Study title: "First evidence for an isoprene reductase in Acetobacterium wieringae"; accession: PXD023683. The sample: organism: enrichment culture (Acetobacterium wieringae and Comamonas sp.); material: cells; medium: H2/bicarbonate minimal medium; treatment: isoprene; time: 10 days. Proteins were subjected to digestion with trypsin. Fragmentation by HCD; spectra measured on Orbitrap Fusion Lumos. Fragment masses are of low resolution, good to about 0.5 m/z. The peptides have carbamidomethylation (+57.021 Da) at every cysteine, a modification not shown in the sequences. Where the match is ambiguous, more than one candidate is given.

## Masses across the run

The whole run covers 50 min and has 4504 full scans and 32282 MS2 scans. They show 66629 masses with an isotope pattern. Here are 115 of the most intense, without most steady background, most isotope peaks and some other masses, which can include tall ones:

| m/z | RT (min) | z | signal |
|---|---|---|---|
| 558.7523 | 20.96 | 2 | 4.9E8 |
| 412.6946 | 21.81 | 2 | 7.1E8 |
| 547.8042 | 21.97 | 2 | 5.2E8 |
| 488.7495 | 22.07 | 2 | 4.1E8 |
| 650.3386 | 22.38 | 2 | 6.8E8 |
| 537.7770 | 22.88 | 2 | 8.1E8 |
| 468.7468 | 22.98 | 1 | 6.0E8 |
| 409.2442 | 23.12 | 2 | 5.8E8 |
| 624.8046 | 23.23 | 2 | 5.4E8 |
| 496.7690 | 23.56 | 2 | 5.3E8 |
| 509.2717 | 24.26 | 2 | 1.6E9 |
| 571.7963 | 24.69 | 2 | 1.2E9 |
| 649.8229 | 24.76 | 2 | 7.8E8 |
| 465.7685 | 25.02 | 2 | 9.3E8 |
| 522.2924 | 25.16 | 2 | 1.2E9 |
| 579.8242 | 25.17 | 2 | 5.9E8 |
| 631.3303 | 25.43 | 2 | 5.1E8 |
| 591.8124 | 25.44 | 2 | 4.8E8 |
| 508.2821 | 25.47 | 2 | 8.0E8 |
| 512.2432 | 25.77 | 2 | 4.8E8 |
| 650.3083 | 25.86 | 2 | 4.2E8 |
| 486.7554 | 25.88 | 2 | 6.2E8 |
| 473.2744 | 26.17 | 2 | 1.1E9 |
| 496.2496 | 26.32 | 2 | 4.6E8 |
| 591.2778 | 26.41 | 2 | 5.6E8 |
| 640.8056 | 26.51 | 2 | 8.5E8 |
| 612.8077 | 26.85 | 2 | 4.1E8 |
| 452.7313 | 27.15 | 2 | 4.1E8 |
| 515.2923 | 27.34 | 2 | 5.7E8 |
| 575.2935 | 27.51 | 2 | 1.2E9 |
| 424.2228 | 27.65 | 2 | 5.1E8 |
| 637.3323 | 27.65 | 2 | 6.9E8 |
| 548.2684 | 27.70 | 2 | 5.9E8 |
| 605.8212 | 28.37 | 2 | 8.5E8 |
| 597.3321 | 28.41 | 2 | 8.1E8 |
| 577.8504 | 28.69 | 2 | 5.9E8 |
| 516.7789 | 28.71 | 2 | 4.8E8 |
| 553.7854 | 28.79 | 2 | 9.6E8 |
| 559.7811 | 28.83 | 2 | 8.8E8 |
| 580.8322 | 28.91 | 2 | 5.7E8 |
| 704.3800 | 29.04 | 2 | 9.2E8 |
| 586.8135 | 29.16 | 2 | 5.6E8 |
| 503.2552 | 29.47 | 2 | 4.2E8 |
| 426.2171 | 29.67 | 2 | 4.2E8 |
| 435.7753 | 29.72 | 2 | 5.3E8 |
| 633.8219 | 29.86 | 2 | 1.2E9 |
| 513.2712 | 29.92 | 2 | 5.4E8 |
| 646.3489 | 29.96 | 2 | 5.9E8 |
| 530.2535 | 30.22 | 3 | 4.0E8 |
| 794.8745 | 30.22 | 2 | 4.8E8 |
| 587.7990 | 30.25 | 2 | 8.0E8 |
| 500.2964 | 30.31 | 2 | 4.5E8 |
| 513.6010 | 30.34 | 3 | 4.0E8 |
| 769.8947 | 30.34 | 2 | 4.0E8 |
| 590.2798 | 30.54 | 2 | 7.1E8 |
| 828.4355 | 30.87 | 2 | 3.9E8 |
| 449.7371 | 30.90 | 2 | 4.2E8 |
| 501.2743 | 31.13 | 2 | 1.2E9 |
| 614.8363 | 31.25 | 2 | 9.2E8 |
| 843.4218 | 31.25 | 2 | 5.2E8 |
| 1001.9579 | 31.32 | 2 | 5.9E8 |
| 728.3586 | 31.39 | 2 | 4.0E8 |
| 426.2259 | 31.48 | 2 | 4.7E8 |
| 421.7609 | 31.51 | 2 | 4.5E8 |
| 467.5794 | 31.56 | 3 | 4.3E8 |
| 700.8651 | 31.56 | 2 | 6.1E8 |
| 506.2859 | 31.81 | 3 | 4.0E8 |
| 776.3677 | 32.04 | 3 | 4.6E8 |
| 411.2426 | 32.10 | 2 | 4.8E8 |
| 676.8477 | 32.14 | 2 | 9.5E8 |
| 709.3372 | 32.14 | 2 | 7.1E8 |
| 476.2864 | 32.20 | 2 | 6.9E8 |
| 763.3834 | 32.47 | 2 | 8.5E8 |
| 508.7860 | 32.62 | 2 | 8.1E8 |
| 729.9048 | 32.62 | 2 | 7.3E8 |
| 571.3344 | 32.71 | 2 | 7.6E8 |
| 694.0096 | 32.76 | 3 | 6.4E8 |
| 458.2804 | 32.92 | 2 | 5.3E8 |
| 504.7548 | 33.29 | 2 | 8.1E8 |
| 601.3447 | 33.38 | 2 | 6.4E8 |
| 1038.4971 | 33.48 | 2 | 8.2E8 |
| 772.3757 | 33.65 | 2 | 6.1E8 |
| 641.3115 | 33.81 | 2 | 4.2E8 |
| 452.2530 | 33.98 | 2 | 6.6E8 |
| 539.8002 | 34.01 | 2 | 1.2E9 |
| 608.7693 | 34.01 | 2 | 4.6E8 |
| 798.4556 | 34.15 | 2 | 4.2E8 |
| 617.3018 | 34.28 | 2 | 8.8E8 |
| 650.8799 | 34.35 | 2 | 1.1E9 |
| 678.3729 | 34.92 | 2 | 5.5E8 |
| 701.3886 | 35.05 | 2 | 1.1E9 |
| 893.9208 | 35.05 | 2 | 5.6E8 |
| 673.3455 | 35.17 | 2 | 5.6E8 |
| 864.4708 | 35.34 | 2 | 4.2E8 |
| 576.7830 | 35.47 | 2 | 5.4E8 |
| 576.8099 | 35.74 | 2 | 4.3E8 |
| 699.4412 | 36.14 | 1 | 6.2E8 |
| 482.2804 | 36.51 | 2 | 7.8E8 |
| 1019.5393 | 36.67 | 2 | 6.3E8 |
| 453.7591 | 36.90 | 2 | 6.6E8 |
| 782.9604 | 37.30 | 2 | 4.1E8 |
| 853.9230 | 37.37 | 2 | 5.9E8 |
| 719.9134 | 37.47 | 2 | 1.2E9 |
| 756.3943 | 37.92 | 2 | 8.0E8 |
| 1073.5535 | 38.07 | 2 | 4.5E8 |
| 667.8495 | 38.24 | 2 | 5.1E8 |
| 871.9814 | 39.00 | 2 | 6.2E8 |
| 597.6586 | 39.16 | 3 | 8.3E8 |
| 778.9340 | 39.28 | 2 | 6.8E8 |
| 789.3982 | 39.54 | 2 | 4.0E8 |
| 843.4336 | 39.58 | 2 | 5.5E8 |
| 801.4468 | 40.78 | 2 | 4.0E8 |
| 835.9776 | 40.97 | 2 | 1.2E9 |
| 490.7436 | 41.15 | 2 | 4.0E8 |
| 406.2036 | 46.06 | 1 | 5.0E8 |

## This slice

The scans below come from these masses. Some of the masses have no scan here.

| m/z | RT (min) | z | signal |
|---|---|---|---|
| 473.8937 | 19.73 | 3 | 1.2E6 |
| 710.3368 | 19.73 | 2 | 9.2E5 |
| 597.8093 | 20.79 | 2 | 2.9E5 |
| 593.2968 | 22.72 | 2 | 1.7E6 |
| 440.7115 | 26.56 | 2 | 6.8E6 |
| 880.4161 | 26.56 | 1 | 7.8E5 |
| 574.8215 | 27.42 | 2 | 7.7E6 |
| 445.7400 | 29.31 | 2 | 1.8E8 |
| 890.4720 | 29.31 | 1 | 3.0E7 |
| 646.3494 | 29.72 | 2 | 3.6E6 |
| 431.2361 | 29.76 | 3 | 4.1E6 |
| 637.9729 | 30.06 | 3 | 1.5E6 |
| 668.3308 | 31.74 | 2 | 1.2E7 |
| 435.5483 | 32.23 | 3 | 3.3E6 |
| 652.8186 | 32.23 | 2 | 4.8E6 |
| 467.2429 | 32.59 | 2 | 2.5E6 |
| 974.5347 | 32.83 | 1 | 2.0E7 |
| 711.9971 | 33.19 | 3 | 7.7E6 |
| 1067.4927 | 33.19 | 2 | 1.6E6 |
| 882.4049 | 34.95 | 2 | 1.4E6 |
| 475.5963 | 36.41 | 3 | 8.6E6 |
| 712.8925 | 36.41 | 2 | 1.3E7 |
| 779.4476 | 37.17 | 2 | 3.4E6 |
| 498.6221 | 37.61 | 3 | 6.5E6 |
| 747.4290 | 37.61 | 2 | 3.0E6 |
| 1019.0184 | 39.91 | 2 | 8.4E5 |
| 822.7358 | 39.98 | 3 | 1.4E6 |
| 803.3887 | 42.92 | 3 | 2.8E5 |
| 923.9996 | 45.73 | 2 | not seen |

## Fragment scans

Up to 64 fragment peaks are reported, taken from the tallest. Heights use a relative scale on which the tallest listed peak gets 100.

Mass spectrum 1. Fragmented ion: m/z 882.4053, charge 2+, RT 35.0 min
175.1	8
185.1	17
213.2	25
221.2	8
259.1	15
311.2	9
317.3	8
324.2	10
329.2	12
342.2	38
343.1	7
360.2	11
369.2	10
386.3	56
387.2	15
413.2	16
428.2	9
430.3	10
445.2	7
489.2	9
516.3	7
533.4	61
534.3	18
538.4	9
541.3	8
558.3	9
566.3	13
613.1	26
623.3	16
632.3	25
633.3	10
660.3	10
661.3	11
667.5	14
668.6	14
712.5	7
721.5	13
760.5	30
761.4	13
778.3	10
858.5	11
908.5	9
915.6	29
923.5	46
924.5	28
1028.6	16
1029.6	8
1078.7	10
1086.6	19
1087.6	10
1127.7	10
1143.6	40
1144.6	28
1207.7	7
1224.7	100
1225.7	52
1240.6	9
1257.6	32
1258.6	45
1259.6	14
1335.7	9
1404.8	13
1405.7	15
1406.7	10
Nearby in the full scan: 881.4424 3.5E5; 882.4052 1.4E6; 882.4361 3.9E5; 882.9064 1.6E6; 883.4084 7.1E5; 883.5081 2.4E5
Fragment annotation: 175.1 y1+ +R, 386.3 y3+ +PN, 533.4 y4+ +F, 632.3 y5+ +V, 760.5 y6+ +Q, 923.5 y7+ +Y, 1086.6 y8+ +Y, 1143.6 y9+ +G, 1257.6 y10+ +N, 1404.8 y11+ +F, 259.1 b2+ +EE, 360.2 b3+ +T, 369.2 y3-NH3+, 516.3 y4-NH3+, 1240.6 y10-NH3+, 342.2 b3-H2O+, 489.2 b4-H2O+, 660.3 b6-H2O+, 661.3 b6-NH3+, 387.2 y3+ iso1, 534.3 y4+ iso1, 633.3 y5+ iso1, 761.4 y6+ iso1, 924.5 y7+ iso1, 1087.6 y8+ iso1, 1144.6 y9+ iso1, 1405.7 y11+ iso1
Possible peptides:
1. EETFNGYYQVFPNR (confidence 99%)

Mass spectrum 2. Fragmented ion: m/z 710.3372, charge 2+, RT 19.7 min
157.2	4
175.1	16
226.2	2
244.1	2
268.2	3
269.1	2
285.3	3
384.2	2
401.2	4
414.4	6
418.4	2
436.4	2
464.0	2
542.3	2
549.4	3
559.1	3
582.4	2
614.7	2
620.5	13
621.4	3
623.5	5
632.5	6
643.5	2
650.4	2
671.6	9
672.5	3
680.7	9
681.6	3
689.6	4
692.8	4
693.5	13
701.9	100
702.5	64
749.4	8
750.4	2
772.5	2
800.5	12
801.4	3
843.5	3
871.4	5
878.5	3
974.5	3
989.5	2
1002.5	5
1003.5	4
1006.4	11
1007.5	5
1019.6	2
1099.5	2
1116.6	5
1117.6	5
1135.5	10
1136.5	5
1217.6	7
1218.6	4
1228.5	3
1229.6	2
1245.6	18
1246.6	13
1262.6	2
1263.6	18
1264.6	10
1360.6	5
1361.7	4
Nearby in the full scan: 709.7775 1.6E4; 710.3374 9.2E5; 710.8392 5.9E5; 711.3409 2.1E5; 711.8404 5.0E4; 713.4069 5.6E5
Fragment annotation: 175.1 y1+ +R, 418.4 y3+ +NE, 549.4 y4+ +M, 620.5 y5+ +A, 749.4 y6+ +E, 878.5 y7+ +E, 1006.4 y8+ +Q, 1135.5 y9+ +E, 1263.6 y10+ +K, 632.5 y10++, 285.3 b2+ +RK, 414.4 b3+ +E, 542.3 b4+ +Q, 800.5 b6+ +EE, 871.4 b7+ +A, 1002.5 b8+ +M, 1116.6 b9+ +N, 1245.6 b10+ +E, 157.2 y1-H2O+, 401.2 y3-NH3+, 989.5 y8-NH3+, 268.2 b2-NH3+, 1099.5 b9-NH3+, 1228.5 b10-NH3+, 772.5 a6+, 843.5 a7+, 974.5 a8+, 1217.6 a10+, 621.4 y5+ iso1, 750.4 y6+ iso1, 801.4 b6+ iso1, 1003.5 b8+ iso1, 1007.5 y8+ iso1, 1136.5 y9+ iso1, 1229.6 b10-NH3+ iso1, 1264.6 y10+ iso1
Possible peptides:
1. RKEQEEAMNER (confidence 99%)

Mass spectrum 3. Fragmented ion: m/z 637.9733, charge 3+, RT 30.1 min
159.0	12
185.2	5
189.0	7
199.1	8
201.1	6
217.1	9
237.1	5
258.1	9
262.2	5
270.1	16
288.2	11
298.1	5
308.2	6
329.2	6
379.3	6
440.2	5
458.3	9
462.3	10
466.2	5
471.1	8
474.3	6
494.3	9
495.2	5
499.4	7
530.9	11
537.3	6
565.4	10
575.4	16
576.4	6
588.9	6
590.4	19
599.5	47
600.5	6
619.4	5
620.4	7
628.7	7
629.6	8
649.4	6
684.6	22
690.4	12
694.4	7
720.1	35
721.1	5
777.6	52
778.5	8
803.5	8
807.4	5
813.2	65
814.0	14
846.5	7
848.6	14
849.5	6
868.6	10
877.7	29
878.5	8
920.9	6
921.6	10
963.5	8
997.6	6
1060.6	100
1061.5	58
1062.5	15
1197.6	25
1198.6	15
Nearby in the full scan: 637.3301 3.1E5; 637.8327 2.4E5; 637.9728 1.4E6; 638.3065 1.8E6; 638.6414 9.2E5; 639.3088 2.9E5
Fragment annotation: 462.3 y4+, 575.4 y5+ +L, 690.4 y6+ +D, 848.6 y8+ +AS, 963.5 y9+ +D, 1060.6 y10+ +P, 530.9 y10++, 1197.6 y11+ +H, 599.5 y11++, 684.6 y13++ +AV, 720.1 y14++ +A, 777.6 y15++ +D, 877.7 y17++ +EA, 920.9 y18++ +S, 159.0 b2+ +AS, 474.3 b5+ +EAD, 590.4 y11-H2O++, 868.6 y17-H2O++, 466.2 b10-H2O++, 270.1 b3-H2O+ or y2-H2O+, 288.2 y2+ or b3+, 813.2 y16++ or b17++, 576.4 y5+ iso1, 849.5 y8+ iso1, 1061.5 y10+ iso1, 1198.6 y11+ iso1
Possible peptides:
1. ASEADAAVHPDASDLSSLR (confidence 99%)

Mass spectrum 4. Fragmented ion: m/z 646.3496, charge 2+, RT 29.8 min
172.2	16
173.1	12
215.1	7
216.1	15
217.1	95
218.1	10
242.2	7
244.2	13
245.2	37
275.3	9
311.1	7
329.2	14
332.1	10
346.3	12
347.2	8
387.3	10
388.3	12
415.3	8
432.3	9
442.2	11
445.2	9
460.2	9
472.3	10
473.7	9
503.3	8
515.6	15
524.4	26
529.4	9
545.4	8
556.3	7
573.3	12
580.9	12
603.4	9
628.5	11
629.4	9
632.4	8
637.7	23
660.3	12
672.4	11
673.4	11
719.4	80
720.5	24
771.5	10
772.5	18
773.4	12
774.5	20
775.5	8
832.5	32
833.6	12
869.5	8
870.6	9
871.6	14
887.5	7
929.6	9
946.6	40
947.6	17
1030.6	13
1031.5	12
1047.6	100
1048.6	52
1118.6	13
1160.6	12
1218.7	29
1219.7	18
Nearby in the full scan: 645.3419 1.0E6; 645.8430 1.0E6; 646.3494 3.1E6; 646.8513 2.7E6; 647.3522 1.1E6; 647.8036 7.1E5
Fragment annotation: 275.3 y2+ +KK, 388.3 y3+ +L, 503.3 y4+ +D, 632.4 y5+ +E, 719.4 y6+ +S, 832.5 y7+ +I, 946.6 y8+ +N, 1047.6 y9+ +T, 524.4 y9++, 1160.6 y10+ +L, 580.9 y10++, 245.2 b2+ +ML, 346.3 b3+ +T, 460.2 b4+ +N, 573.3 b5+ +I, 660.3 b6+ +S, 929.6 y8-NH3+, 1030.6 y9-NH3+, 442.2 b4-H2O+, 556.3 b5-NH3+, 771.5 b7-H2O+, 772.5 b7-NH3+, 887.5 b8-NH3+, 217.1 a2+, 432.3 a4+, 545.4 a5+, 637.7 prec-H2O++, 720.5 y6+ iso1, 833.6 y7+ iso1, 947.6 y8+ iso1, 1048.6 y9+ iso1
Possible peptides:
1. MLTNISEDLKK (confidence 99%)

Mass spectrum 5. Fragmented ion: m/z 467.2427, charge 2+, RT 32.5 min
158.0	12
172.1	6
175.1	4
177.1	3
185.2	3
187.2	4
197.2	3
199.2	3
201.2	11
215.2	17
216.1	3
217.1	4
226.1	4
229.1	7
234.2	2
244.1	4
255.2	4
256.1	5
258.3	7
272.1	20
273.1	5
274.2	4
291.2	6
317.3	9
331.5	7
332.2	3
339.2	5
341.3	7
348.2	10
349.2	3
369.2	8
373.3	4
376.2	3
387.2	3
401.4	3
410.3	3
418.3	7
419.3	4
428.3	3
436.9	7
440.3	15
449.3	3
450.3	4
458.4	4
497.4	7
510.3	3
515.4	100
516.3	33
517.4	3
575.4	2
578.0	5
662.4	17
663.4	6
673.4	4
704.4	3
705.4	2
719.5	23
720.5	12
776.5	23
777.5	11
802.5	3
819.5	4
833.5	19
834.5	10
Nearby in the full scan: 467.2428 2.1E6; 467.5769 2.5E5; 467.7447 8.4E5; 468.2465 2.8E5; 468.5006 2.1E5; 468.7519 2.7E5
Fragment annotation: 317.3 y3+ +GLK, 418.3 y4+ +T, 515.4 y5+ +P, 662.4 y6+ +F, 719.5 y7+ +G, 776.5 y8+ +G, 833.5 y9+ +G, 158.0 b2+ +[+43.0058]-GG, 215.2 b3+ +G, 272.1 b4+ +G, 497.4 y5-H2O+, 197.2 b3-H2O+, 187.2 a3+, 244.1 a4+, 663.4 y6+ iso1, 720.5 y7+ iso1, 777.5 y8+ iso1, 834.5 y9+ iso1
Possible peptides:
1. [+43.0058]-GGGGFPTGLK (confidence 90%)

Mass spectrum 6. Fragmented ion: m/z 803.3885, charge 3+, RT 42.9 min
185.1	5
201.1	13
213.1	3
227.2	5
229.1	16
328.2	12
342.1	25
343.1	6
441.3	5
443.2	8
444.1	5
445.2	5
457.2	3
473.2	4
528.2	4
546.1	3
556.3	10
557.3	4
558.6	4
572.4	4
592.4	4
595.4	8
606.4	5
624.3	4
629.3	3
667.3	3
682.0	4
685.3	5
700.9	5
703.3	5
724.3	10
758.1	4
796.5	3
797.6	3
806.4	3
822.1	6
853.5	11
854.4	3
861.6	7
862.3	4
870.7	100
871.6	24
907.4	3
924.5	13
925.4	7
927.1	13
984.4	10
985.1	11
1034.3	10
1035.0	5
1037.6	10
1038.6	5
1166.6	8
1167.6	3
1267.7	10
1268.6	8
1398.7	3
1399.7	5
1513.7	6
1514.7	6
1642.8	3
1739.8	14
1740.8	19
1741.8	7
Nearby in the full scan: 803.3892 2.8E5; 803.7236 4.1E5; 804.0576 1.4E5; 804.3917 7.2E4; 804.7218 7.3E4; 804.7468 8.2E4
Fragment annotation: 595.4 y4+, 724.3 y5+ +E, 853.5 y6+ +E, 924.5 y7+ +A, 1037.6 y8+ +L, 1166.6 y9+ +E, 1267.7 y10+ +T, 1398.7 y11+ +M, 1513.7 y12+ +D, 1642.8 y13+ +E, 822.1 y13++, 1739.8 y14+ +P, 870.7 y14++, 927.1 y15++ +I, 984.4 y16++ +D, 1034.3 y17++ +V, 229.1 b2+ +ID, 342.1 b3+ +I, 441.3 b4+ +V, 556.3 b5+ +D, 201.1 a2+, 557.3 b5+ iso1, 854.4 y6+ iso1, 925.4 y7+ iso1, 1038.6 y8+ iso1, 1167.6 y9+ iso1, 1268.6 y10+ iso1, 1514.7 y12+ iso1
Possible peptides:
1. IDIVDIPEDMTELAEEYREK (confidence 99%)

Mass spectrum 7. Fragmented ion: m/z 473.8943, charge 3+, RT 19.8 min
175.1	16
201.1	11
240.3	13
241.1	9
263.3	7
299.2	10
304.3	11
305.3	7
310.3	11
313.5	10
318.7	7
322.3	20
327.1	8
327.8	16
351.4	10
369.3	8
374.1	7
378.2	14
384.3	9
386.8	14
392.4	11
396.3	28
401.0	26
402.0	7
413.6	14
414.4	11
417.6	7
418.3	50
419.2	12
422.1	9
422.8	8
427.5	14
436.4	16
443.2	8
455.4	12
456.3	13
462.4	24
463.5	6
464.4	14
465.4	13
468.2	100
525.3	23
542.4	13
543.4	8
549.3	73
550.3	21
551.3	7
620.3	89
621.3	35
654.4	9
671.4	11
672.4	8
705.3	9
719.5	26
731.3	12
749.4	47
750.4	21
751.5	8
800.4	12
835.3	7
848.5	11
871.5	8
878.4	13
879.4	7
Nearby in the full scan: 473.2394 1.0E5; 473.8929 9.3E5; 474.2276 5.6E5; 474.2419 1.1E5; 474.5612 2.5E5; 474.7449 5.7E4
Same neutral mass as scan 2, at another charge and at about the same time. Shared peaks include that scan's b6+, b7+, y1+, y3+, y4+, y5+, y6+ and y7+.
Fragment annotation: 175.1 y1+ +R, 304.3 y2+ +E, 418.3 y3+ +N, 549.3 y4+ +M, 620.3 y5+ +A, 749.4 y6+ +E, 878.4 y7+ +E, 542.4 b4+, 671.4 b5+ +E, 800.4 b6+ +E, 401.0 b6++, 871.5 b7+ +A, 436.4 b7++, 396.3 b3-H2O+, 525.3 b4-NH3+, 468.2 prec-H2O+++, 419.2 y3+ iso1, 550.3 y4+ iso1, 621.3 y5+ iso1, 750.4 y6+ iso1, 879.4 y7+ iso1
Possible peptides:
1. RKEQEEAMNER (confidence 99%)

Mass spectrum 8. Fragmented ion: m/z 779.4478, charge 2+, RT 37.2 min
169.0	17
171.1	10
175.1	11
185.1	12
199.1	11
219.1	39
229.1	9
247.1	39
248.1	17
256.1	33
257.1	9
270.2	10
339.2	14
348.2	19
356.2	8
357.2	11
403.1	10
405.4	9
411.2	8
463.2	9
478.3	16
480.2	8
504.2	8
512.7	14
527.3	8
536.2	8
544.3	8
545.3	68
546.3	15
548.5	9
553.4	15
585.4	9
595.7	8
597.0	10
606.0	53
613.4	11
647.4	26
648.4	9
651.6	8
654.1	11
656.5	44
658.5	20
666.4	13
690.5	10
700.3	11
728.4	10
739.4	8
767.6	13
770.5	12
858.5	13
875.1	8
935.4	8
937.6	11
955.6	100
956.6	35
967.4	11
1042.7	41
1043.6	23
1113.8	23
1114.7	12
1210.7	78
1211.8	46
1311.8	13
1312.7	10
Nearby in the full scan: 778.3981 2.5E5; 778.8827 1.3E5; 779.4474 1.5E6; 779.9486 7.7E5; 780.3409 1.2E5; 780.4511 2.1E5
Fragment annotation: 545.3 y5+, 658.5 y6+ +L, 858.5 y8+ +SI, 955.6 y9+ +P, 478.3 y9++, 1042.7 y10+ +S, 1113.8 y11+ +A, 1210.7 y12+ +P, 606.0 y12++, 1311.8 y13+ +T, 656.5 y13++, 247.1 b2+ +FV, 348.2 b3+ +T, 700.3 b7+, 527.3 y5-H2O+, 937.6 y9-H2O+, 548.5 y11-H2O++, 229.1 b2-H2O+, 585.4 b6-H2O+, 219.1 a2+, 770.5 prec-H2O++, 546.3 y5+ iso1, 956.6 y9+ iso1, 1043.6 y10+ iso1, 1114.7 y11+ iso1, 1211.8 y12+ iso1, 1312.7 y13+ iso1
Possible peptides:
1. FVTPASPSILPSITK (confidence 99%)

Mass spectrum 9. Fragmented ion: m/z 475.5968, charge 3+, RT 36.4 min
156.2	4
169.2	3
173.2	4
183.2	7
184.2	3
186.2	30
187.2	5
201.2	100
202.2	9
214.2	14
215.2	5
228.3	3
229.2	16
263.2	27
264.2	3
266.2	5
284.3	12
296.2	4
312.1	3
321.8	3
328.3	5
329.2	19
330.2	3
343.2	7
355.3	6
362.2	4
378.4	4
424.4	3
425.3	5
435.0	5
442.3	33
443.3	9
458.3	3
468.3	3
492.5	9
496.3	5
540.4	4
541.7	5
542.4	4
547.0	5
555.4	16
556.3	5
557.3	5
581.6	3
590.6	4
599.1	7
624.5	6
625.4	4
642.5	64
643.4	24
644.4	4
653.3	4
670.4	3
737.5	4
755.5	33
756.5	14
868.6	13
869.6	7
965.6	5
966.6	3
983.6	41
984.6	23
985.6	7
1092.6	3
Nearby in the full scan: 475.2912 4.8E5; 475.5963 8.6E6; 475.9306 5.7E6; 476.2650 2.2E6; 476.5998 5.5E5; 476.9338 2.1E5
Fragment annotation: 284.3 y2+ +HK, 355.3 y3+ +A, 555.4 y5+ +IS, 642.5 y6+ +S, 321.8 y6++, 755.5 y7+ +L, 378.4 y7++, 868.6 y8+ +L, 435.0 y8++, 599.1 y11++ +NVD, 229.2 b2+ +DL, 343.2 b3+ +N, 557.3 b5+ +VD, 670.4 b6+ +L, 266.2 y2-H2O+, 624.5 y6-H2O+, 737.5 y7-H2O+, 653.3 b6-NH3+, 201.2 a2+, 442.3 y4+ or b4+, 492.5 y9++ or b9++, 983.6 y9+ or b9+, 556.3 y5+ iso1, 643.4 y6+ iso1, 756.5 y7+ iso1, 869.6 y8+ iso1
Possible peptides:
1. DLNVDLLSISAHK (confidence 99%)

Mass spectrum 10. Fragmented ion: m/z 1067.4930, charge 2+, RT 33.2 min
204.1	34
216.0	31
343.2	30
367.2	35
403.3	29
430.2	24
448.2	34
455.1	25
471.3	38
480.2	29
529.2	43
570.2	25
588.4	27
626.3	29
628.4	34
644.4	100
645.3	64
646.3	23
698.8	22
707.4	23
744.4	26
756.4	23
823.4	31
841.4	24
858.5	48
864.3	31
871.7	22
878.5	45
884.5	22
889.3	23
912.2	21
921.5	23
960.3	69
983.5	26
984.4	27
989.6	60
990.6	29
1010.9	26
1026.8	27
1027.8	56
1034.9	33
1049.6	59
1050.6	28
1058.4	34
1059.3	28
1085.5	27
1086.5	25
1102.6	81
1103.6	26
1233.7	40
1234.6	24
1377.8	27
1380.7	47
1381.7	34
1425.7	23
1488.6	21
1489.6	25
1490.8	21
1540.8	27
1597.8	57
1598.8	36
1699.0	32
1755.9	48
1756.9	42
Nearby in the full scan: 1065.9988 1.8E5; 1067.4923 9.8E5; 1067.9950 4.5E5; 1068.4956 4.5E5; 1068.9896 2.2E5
Fragment annotation: 343.2 y3+ +PVK, 471.3 y4+ +K, 744.4 y7+ +TGD, 858.5 y8+ +N, 989.6 y9+ +M, 1102.6 y10+ +L, 1233.7 y11+ +M, 1380.7 y12+ +F, 1540.8 y13+ +C, 1597.8 y14+ +G, 1699.0 y15+ +T, 1755.9 y16+ +G, 878.5 y16++, 960.3 y17++ +Y, 216.0 b2+ +NT, 626.3 y6-NH3+, 1085.5 y10-NH3+, 884.5 b8-NH3+, 1058.4 prec-H2O++, 990.6 y9+ iso1, 1103.6 y10+ iso1, 1234.6 y11+ iso1, 1381.7 y12+ iso1, 1598.8 y14+ iso1, 1756.9 y16+ iso1
Possible peptides:
1. NTYGTGCFMLMNTGDKPVK (confidence 99%)

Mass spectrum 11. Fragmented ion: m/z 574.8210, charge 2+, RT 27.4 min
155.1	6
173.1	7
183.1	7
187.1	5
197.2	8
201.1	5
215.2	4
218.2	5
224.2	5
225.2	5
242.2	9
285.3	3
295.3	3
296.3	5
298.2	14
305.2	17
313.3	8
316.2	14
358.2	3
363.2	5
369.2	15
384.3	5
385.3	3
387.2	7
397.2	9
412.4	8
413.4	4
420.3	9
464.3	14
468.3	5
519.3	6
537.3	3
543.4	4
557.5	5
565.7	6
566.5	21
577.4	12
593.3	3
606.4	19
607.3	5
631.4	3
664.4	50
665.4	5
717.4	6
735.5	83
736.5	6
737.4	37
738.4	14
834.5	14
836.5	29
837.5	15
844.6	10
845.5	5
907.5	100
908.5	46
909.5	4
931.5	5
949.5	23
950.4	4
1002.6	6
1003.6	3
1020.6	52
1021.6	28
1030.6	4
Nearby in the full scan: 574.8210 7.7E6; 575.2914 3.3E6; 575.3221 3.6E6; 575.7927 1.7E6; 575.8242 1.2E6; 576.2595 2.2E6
Fragment annotation: 218.2 y2+ +AK, 305.2 y3+ +S, 420.3 y4+ +D, 519.3 y5+ +V, 606.4 y6+ +S, 737.4 y7+ +M, 369.2 y7++, 836.5 y8+ +V, 907.5 y9+ +A, 1020.6 y10+ +L, 242.2 b2+ +KL, 313.3 b3+ +A, 412.4 b4+ +V, 543.4 b5+ +M, 844.6 b8+ +SVD, 931.5 b9+ +S, 201.1 y2-NH3+, 224.2 b2-H2O+, 295.3 b3-H2O+, 296.3 b3-NH3+, 285.3 a3+, 384.3 a4+, 607.3 y6+ iso1, 738.4 y7+ iso1, 837.5 y8+ iso1, 845.5 b8+ iso1, 908.5 y9+ iso1, 1021.6 y10+ iso1
Possible peptides:
1. KLAVMSVDSAK (confidence 99%)

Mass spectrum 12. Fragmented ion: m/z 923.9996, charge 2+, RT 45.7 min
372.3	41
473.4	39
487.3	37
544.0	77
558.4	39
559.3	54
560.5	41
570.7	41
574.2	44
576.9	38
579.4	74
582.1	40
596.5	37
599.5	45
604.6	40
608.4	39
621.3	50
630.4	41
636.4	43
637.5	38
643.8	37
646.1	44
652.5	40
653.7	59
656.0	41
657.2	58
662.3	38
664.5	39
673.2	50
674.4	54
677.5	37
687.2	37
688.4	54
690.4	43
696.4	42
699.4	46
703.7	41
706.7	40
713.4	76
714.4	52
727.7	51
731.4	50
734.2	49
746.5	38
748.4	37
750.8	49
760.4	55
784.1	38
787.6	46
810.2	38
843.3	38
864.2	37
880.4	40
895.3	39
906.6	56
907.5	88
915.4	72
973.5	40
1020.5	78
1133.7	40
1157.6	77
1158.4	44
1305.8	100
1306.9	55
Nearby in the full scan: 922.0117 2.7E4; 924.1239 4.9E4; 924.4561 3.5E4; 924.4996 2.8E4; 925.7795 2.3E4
Fragment annotation: 574.2 y5+, 760.4 y7+ +SV, 907.5 y8+ +F, 1020.5 y9+ +L, 1133.7 y10+ +L, 1305.8 y12+ +GD, 915.4 prec-H2O++, 1306.9 y12+ iso1
Possible peptides:
1. VAEELGDLLFSVVNVSR (confidence 99%)

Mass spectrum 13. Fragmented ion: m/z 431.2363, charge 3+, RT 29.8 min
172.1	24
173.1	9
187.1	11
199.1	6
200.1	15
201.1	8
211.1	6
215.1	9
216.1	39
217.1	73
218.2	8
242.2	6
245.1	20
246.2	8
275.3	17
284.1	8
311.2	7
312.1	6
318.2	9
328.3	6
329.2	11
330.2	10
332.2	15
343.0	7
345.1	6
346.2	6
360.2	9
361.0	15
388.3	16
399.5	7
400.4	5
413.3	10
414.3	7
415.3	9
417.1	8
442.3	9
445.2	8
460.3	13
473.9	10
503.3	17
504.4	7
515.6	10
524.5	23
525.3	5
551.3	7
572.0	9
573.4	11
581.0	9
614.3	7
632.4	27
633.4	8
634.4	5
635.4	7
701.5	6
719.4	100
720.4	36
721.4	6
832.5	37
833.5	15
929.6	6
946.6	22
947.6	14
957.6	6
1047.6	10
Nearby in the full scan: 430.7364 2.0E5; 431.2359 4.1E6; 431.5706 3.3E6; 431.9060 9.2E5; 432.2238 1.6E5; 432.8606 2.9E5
The same neutral mass as scan 4, at another charge and at about the same time. The peaks in common include scan 4's y4+, y5+, y6+, y7+, y8+, y9+, y9++ and y10++.
Fragment annotation: 275.3 y2+ +KK, 388.3 y3+ +L, 503.3 y4+ +D, 632.4 y5+ +E, 719.4 y6+ +S, 360.2 y6++, 832.5 y7+ +I, 417.1 y7++, 946.6 y8+ +N, 473.9 y8++, 1047.6 y9+ +T, 524.5 y9++, 581.0 y10++ +L, 245.1 b2+ +ML, 346.2 b3+ +T, 460.3 b4+ +N, 614.3 y5-H2O+, 701.5 y6-H2O+, 929.6 y8-NH3+, 572.0 y10-H2O++, 328.3 b3-H2O+, 442.3 b4-H2O+, 217.1 a2+, 318.2 a3+, 573.4 b5+ or b10++, 504.4 y4+ iso1, 633.4 y5+ iso1, 720.4 y6+ iso1, 833.5 y7+ iso1, 947.6 y8+ iso1
Possible peptides:
1. MLTNISEDLKK (confidence 99%)

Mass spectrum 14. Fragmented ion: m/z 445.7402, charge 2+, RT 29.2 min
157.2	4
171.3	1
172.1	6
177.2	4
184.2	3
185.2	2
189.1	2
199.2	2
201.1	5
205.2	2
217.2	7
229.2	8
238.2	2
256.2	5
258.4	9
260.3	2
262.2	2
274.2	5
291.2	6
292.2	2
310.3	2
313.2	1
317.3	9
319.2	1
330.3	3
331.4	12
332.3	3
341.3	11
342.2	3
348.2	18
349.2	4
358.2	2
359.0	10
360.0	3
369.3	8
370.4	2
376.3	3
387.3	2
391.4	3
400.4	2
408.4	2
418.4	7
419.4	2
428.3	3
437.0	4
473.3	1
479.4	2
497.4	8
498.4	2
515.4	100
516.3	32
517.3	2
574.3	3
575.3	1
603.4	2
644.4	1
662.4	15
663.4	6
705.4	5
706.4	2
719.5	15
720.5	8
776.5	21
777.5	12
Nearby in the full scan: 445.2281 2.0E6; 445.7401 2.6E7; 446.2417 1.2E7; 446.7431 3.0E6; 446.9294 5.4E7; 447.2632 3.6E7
Compared with scan 5, the neutral mass is about 43.00 Da lighter. The peaks in common include that scan's y3+, y4+, y5+, y6+, y7+ and y8+. Moved by the same mass: scan 5's b3+ to 172.1, b4+ to 229.2.
Fragment annotation: 260.3 y2+ +LK, 317.3 y3+ +G, 418.4 y4+ +T, 515.4 y5+ +P, 258.4 y5++, 662.4 y6+ +F, 719.5 y7+ +G, 776.5 y8+ +G, 172.1 b3+ +GGG, 229.2 b4+ +G, 376.3 b5+ +F, 473.3 b6+ +P, 574.3 b7+ +T, 497.4 y5-H2O+, 201.1 a4+, 348.2 a5+, 419.4 y4+ iso1, 516.3 y5+ iso1, 663.4 y6+ iso1, 720.5 y7+ iso1, 777.5 y8+ iso1
Possible peptides:
1. GGGGFPTGLK (confidence 99%)

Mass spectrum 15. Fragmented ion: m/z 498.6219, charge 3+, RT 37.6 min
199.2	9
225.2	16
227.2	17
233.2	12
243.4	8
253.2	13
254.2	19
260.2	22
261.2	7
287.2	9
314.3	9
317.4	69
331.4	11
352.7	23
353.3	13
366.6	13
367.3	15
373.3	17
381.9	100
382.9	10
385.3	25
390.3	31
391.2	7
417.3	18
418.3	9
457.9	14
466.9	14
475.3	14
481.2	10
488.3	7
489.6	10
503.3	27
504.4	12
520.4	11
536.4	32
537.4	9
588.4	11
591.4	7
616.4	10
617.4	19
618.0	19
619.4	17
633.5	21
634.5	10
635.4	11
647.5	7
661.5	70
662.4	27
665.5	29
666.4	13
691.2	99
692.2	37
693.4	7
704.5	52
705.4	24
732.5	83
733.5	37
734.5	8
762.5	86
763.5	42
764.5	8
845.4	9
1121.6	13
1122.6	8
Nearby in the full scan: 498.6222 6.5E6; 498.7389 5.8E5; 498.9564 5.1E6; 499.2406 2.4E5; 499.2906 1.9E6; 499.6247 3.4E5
Fragment annotation: 260.2 y2+ +LK, 373.3 y3+ +L, 536.4 y4+ +Y, 665.5 y5+ +E, 762.5 y6+ +P, 381.9 y6++, 617.4 y10++, 691.2 y11++ +F, 261.2 b2+ +LF, 661.5 b5+ +RPF, 331.4 b5++, 732.5 b6+ +A, 366.6 b6++, 1121.6 b9+ +PEY, 618.0 b10++ +L, 647.5 y5-H2O+, 233.2 a2+, 417.3 b3+ or y7++, 537.4 y4+ iso1, 662.4 b5+ iso1, 666.4 y5+ iso1, 733.5 b6+ iso1, 763.5 y6+ iso1, 1122.6 b9+ iso1
Possible peptides:
1. LFRPFAPEYLLK (confidence 99%)

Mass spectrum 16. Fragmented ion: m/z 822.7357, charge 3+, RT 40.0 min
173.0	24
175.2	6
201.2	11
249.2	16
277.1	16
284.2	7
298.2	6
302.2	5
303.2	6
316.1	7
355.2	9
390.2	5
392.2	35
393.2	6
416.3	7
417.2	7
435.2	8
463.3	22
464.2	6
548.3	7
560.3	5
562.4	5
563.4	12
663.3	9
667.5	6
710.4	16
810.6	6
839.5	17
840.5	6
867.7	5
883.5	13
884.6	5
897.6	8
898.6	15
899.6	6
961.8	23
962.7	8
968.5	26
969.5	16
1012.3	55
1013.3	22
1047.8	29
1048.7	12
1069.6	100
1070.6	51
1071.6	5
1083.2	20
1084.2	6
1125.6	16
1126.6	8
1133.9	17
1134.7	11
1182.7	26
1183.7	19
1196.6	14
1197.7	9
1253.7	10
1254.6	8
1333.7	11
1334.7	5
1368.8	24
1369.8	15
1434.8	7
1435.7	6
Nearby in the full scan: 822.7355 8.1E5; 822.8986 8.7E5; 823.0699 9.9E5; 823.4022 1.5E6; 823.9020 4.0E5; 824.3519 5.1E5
Fragment annotation: 175.2 y1+ +R, 390.2 y4+ +GAS, 562.4 y6+ +TA, 663.3 y7+ +T, 883.5 y9+ +GY, 1125.6 y11+ +IE, 563.4 y11++, 1196.6 y12+ +A, 1333.7 y13+ +H, 667.5 y13++, 1434.8 y14+ +T, 867.7 y17++ +DAL, 961.8 y19++ +GM, 1047.8 y21++ +AT, 1083.2 y22++ +A, 1133.9 y23++ +T, 201.2 b2+ +SL, 302.2 b3+ +T, 316.1 y3-NH3+, 284.2 b3-H2O+, 355.2 b4-H2O+, 173.0 a2+, 416.3 a5+, 1012.3 y20++ or y10+, 884.6 y9+ iso1, 1126.6 y11+ iso1, 1197.7 y12+ iso1, 1334.7 y13+ iso1, 1435.7 y14+ iso1
Possible peptides:
1. SLTAATGMDALTHAIEGYTTAGASR (confidence 99%)

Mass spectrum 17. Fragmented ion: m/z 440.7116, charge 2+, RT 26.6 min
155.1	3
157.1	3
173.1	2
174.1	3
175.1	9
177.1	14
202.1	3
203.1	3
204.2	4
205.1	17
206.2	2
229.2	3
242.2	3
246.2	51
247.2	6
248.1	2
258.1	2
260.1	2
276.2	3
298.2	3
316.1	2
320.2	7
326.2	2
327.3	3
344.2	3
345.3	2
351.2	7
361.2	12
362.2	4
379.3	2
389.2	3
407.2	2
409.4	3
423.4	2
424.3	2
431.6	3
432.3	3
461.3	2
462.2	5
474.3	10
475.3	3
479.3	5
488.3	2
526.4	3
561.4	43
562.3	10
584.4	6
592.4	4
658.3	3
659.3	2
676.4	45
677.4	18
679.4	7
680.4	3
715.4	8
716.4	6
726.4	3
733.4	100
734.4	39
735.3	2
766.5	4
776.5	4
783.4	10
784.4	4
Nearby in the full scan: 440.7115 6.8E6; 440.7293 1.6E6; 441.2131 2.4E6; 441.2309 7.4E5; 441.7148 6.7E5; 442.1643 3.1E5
Fragment annotation: 175.1 y1+ +R, 246.2 y2+ +A, 361.2 y3+ +D, 474.3 y4+ +L, 561.4 y5+ +S, 676.4 y6+ +D, 733.4 y7+ +G, 205.1 b2+ +FG, 320.2 b3+ +D, 407.2 b4+ +S, 157.1 y1-H2O+, 344.2 y3-NH3+, 658.3 y6-H2O+, 715.4 y7-H2O+, 389.2 b4-H2O+, 177.1 a2+, 362.2 y3+ iso1, 475.3 y4+ iso1, 562.3 y5+ iso1, 677.4 y6+ iso1, 734.4 y7+ iso1
Possible peptides:
1. FGDSLDAR (confidence 99%)

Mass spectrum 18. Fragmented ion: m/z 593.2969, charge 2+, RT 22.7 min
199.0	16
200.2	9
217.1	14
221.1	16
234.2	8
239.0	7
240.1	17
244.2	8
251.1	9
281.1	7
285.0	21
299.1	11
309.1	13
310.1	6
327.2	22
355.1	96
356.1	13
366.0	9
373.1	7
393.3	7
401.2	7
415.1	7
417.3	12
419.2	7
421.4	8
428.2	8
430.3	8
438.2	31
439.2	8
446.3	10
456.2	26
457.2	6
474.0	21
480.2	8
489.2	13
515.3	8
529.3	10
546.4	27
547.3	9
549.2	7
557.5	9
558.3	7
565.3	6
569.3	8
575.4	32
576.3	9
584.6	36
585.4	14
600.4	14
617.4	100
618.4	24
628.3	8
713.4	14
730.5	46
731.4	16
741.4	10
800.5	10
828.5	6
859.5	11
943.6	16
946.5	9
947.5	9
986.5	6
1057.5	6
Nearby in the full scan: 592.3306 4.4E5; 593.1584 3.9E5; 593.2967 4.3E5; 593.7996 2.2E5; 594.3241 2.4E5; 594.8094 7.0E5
Fragment annotation: 417.3 y3+ +NRK, 546.4 y4+ +E, 617.4 y5+ +A, 730.5 y6+ +I, 366.0 y6++, 859.5 y7+ +E, 430.3 y7++, 946.5 y8+ +S, 474.0 y8++, 240.1 b2+ +[-17.0265]-QQ, 327.2 b3+ +S, 456.2 b4+ +E, 569.3 b5+ +I, 529.3 y4-NH3+, 713.4 y6-NH3+, 421.4 y7-H2O++, 1057.5 y9-NH3+, 309.1 b3-H2O+, 438.2 b4-H2O+, 428.2 a4+, 741.4 a7+, 584.6 prec-H2O++, 457.2 b4+ iso1, 547.3 y4+ iso1, 618.4 y5+ iso1, 731.4 y6+ iso1
Possible peptides:
1. [-17.0265]-QQSEIAENRK (confidence 99%)

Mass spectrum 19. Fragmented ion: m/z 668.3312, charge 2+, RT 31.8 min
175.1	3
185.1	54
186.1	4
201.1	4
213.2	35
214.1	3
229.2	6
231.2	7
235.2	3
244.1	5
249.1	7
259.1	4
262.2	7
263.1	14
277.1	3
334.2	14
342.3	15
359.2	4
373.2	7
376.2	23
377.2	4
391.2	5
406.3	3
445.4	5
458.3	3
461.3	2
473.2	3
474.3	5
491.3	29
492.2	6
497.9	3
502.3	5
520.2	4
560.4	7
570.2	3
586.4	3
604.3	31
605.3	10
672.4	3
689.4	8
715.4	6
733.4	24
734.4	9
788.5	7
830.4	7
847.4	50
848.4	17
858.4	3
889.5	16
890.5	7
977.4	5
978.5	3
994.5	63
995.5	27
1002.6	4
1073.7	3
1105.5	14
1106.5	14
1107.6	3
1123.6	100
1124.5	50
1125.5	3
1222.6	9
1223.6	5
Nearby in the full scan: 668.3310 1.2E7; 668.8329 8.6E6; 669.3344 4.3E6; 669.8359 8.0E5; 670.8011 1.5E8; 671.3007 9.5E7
Fragment annotation: 175.1 y1+ +R, 262.2 y2+ +S, 376.2 y3+ +N, 491.3 y4+ +D, 604.3 y5+ +I, 733.4 y6+ +E, 847.4 y7+ +N, 994.5 y8+ +F, 497.9 y8++, 1123.6 y9+ +E, 1222.6 y10+ +V, 213.2 b2+ +LV, 342.3 b3+ +E, 359.2 y3-NH3+, 473.2 y4-H2O+, 474.3 y4-NH3+, 830.4 y7-NH3+, 977.4 y8-NH3+, 1105.5 y9-H2O+, 1106.5 y9-NH3+, 185.1 a2+, 461.3 a4+, 377.2 y3+ iso1, 492.2 y4+ iso1, 605.3 y5+ iso1, 734.4 y6+ iso1, 848.4 y7+ iso1, 978.5 y8-NH3+ iso1, 995.5 y8+ iso1, 1107.6 y9-NH3+ iso1, 1124.5 y9+ iso1, 1223.6 y10+ iso1
Possible peptides:
1. LVEFNEIDNSR (confidence 99%)

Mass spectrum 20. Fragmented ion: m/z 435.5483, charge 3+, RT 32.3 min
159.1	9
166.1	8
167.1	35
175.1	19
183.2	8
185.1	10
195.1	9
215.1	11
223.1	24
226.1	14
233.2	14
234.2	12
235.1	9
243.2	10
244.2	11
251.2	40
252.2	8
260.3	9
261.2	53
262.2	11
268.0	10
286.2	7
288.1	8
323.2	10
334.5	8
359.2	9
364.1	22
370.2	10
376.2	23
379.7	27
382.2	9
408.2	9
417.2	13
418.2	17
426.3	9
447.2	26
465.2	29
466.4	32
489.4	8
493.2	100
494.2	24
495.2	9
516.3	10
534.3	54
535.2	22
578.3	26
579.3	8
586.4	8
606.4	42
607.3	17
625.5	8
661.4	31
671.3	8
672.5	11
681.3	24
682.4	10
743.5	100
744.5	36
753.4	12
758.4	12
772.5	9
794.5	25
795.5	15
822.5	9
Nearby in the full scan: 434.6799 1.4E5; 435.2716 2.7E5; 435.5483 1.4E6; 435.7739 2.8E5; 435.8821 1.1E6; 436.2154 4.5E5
Fragment annotation: 261.2 y2+ +NK, 376.2 y3+ +D, 447.2 y4+ +A, 534.3 y5+ +S, 681.3 y6+ +F, 794.5 y7+ +I, 466.4 y8++ +H, 465.2 b8++, 359.2 y3-NH3+, 493.2 b4-H2O+, 753.4 b6-H2O+, 233.2 a2+, 243.2 y2-H2O+ or b2-H2O+, 494.2 b4-H2O+ iso1, 535.2 y5+ iso1, 682.4 y6+ iso1, 795.5 y7+ iso1
Possible peptides:
1. EMLHIFSADNK (confidence 99%)

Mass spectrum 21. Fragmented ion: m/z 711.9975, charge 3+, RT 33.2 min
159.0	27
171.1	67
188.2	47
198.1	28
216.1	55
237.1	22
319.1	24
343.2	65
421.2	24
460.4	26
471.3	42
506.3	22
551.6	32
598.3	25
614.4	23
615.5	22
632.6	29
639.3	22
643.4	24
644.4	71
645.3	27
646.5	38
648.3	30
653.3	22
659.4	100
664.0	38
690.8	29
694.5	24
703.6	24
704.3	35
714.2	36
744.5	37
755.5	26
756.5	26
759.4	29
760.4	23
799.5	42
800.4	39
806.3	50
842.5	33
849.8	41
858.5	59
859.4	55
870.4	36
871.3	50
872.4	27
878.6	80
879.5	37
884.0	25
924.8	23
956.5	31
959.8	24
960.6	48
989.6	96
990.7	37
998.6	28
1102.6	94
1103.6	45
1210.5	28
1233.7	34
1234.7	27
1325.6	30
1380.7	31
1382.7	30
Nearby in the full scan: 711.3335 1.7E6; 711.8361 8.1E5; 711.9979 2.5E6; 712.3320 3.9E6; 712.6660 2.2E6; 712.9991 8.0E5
The same neutral mass as scan 10, in a different charge state and at about the same time. Shared peaks include that scan's y7+, y8+, y9+, y10+, y11+, y12+, y16++ and y17++.
Fragment annotation: 343.2 y3+ +PVK, 471.3 y4+ +K, 643.4 y6+ +GD, 744.5 y7+ +T, 858.5 y8+ +N, 989.6 y9+ +M, 1102.6 y10+ +L, 551.6 y10++, 1233.7 y11+ +M, 1380.7 y12+ +F, 690.8 y12++, 799.5 y14++ +GC, 849.8 y15++ +T, 878.6 y16++ +G, 959.8 y17++ +Y, 216.1 b2+ +NT, 639.3 b11++, 198.1 b2-H2O+, 188.2 a2+, 990.7 y9+ iso1, 1103.6 y10+ iso1, 1234.7 y11+ iso1
Possible peptides:
1. NTYGTGCFMLMNTGDKPVK (confidence 99%)

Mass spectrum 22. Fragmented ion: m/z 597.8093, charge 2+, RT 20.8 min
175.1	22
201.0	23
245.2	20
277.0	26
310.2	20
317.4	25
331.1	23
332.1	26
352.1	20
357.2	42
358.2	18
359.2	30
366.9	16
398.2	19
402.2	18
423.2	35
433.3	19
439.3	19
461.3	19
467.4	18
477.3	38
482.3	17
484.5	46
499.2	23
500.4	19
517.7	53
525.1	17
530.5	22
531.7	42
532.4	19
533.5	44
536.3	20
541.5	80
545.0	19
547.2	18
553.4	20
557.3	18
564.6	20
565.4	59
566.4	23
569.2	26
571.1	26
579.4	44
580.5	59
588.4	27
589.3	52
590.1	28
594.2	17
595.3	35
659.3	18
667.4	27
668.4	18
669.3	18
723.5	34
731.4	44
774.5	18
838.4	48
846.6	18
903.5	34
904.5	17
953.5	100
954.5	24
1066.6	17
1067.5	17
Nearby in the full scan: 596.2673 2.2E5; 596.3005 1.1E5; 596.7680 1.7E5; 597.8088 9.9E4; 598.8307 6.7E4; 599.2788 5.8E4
Fragment annotation: 175.1 y1+ +R, 317.4 y3+ +AA, 595.3 y5+ +YD, 723.5 y6+ +K, 838.4 y7+ +D, 953.5 y8+ +D, 477.3 y8++, 541.5 y9++ +K, 357.2 b3+ +LKD, 589.3 prec-H2O++, 954.5 y8+ iso1
Possible peptides:
1. LKDDKYDAAR (confidence 99%)

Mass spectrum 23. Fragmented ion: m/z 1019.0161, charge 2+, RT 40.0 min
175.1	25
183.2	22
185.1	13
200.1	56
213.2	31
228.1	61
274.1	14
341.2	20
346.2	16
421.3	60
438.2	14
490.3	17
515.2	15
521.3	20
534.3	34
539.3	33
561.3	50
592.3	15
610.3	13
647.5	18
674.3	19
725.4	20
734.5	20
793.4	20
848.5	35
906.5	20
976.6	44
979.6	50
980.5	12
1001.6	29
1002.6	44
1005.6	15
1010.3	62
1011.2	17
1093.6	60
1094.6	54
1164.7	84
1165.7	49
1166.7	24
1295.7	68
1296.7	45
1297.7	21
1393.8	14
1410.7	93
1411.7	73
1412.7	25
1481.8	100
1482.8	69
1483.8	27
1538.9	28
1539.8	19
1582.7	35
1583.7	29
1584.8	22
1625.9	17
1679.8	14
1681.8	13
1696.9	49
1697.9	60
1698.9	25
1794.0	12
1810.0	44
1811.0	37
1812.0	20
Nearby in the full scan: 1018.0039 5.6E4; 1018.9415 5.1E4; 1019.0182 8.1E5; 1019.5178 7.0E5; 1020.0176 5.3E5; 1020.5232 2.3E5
Fragment annotation: 175.1 y1+ +R, 274.1 y2+ +V, 421.3 y3+ +F, 534.3 y4+ +I, 647.5 y5+ +I, 734.5 y6+ +S, 848.5 y7+ +N, 979.6 y8+ +M, 1093.6 y9+ +N, 1164.7 y10+ +A, 1295.7 y11+ +M, 1410.7 y12+ +D, 1481.8 y13+ +A, 1582.7 y14+ +T, 1696.9 y15+ +N, 1810.0 y16+ +L, 228.1 b2+ +QV, 341.2 b3+ +L, 1393.8 y12-NH3+, 1679.8 y15-NH3+, 438.2 b4-NH3+, 539.3 b5-NH3+, 610.3 b6-NH3+, 725.4 b7-NH3+, 200.1 a2+, 1010.3 prec-H2O++, 980.5 y8+ iso1, 1165.7 y10+ iso1, 1296.7 y11+ iso1, 1411.7 y12+ iso1, 1482.8 y13+ iso1, 1583.7 y14+ iso1, 1697.9 y15+ iso1, 1811.0 y16+ iso1
Possible peptides:
1. QVLNTADMANMNSIIFVR (confidence 99%)

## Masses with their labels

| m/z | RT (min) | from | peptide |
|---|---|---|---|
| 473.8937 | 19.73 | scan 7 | RKEQEEAMNER |
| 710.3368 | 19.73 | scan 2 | RKEQEEAMNER |
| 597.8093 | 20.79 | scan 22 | LKDDKYDAAR |
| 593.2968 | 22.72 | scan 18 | [-17.0265]-QQSEIAENRK |
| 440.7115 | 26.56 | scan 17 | FGDSLDAR |
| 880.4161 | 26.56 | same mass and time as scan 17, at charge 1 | FGDSLDAR |
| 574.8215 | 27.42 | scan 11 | KLAVMSVDSAK |
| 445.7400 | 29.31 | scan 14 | GGGGFPTGLK |
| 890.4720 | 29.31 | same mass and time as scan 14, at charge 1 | GGGGFPTGLK |
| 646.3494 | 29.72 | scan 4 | MLTNISEDLKK |
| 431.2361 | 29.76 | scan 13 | MLTNISEDLKK |
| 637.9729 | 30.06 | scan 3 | ASEADAAVHPDASDLSSLR |
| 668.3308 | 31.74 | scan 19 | LVEFNEIDNSR |
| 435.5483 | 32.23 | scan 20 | EMLHIFSADNK |
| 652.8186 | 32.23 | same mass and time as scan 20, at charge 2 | EMLHIFSADNK |
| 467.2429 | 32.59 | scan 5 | [+43.0058]-GGGGFPTGLK |
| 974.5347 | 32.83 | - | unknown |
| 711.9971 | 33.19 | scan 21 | NTYGTGCFMLMNTGDKPVK |
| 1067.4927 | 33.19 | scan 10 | NTYGTGCFMLMNTGDKPVK |
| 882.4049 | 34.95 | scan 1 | EETFNGYYQVFPNR |
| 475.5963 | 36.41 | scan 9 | DLNVDLLSISAHK |
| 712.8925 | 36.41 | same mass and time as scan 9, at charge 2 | DLNVDLLSISAHK |
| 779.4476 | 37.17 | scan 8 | FVTPASPSILPSITK |
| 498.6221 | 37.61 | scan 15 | LFRPFAPEYLLK |
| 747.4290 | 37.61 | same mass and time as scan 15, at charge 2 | LFRPFAPEYLLK |
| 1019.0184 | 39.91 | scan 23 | QVLNTADMANMNSIIFVR |
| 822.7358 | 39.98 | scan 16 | SLTAATGMDALTHAIEGYTTAGASR |
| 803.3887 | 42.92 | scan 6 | IDIVDIPEDMTELAEEYREK |
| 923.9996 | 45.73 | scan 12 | VAEELGDLLFSVVNVSR |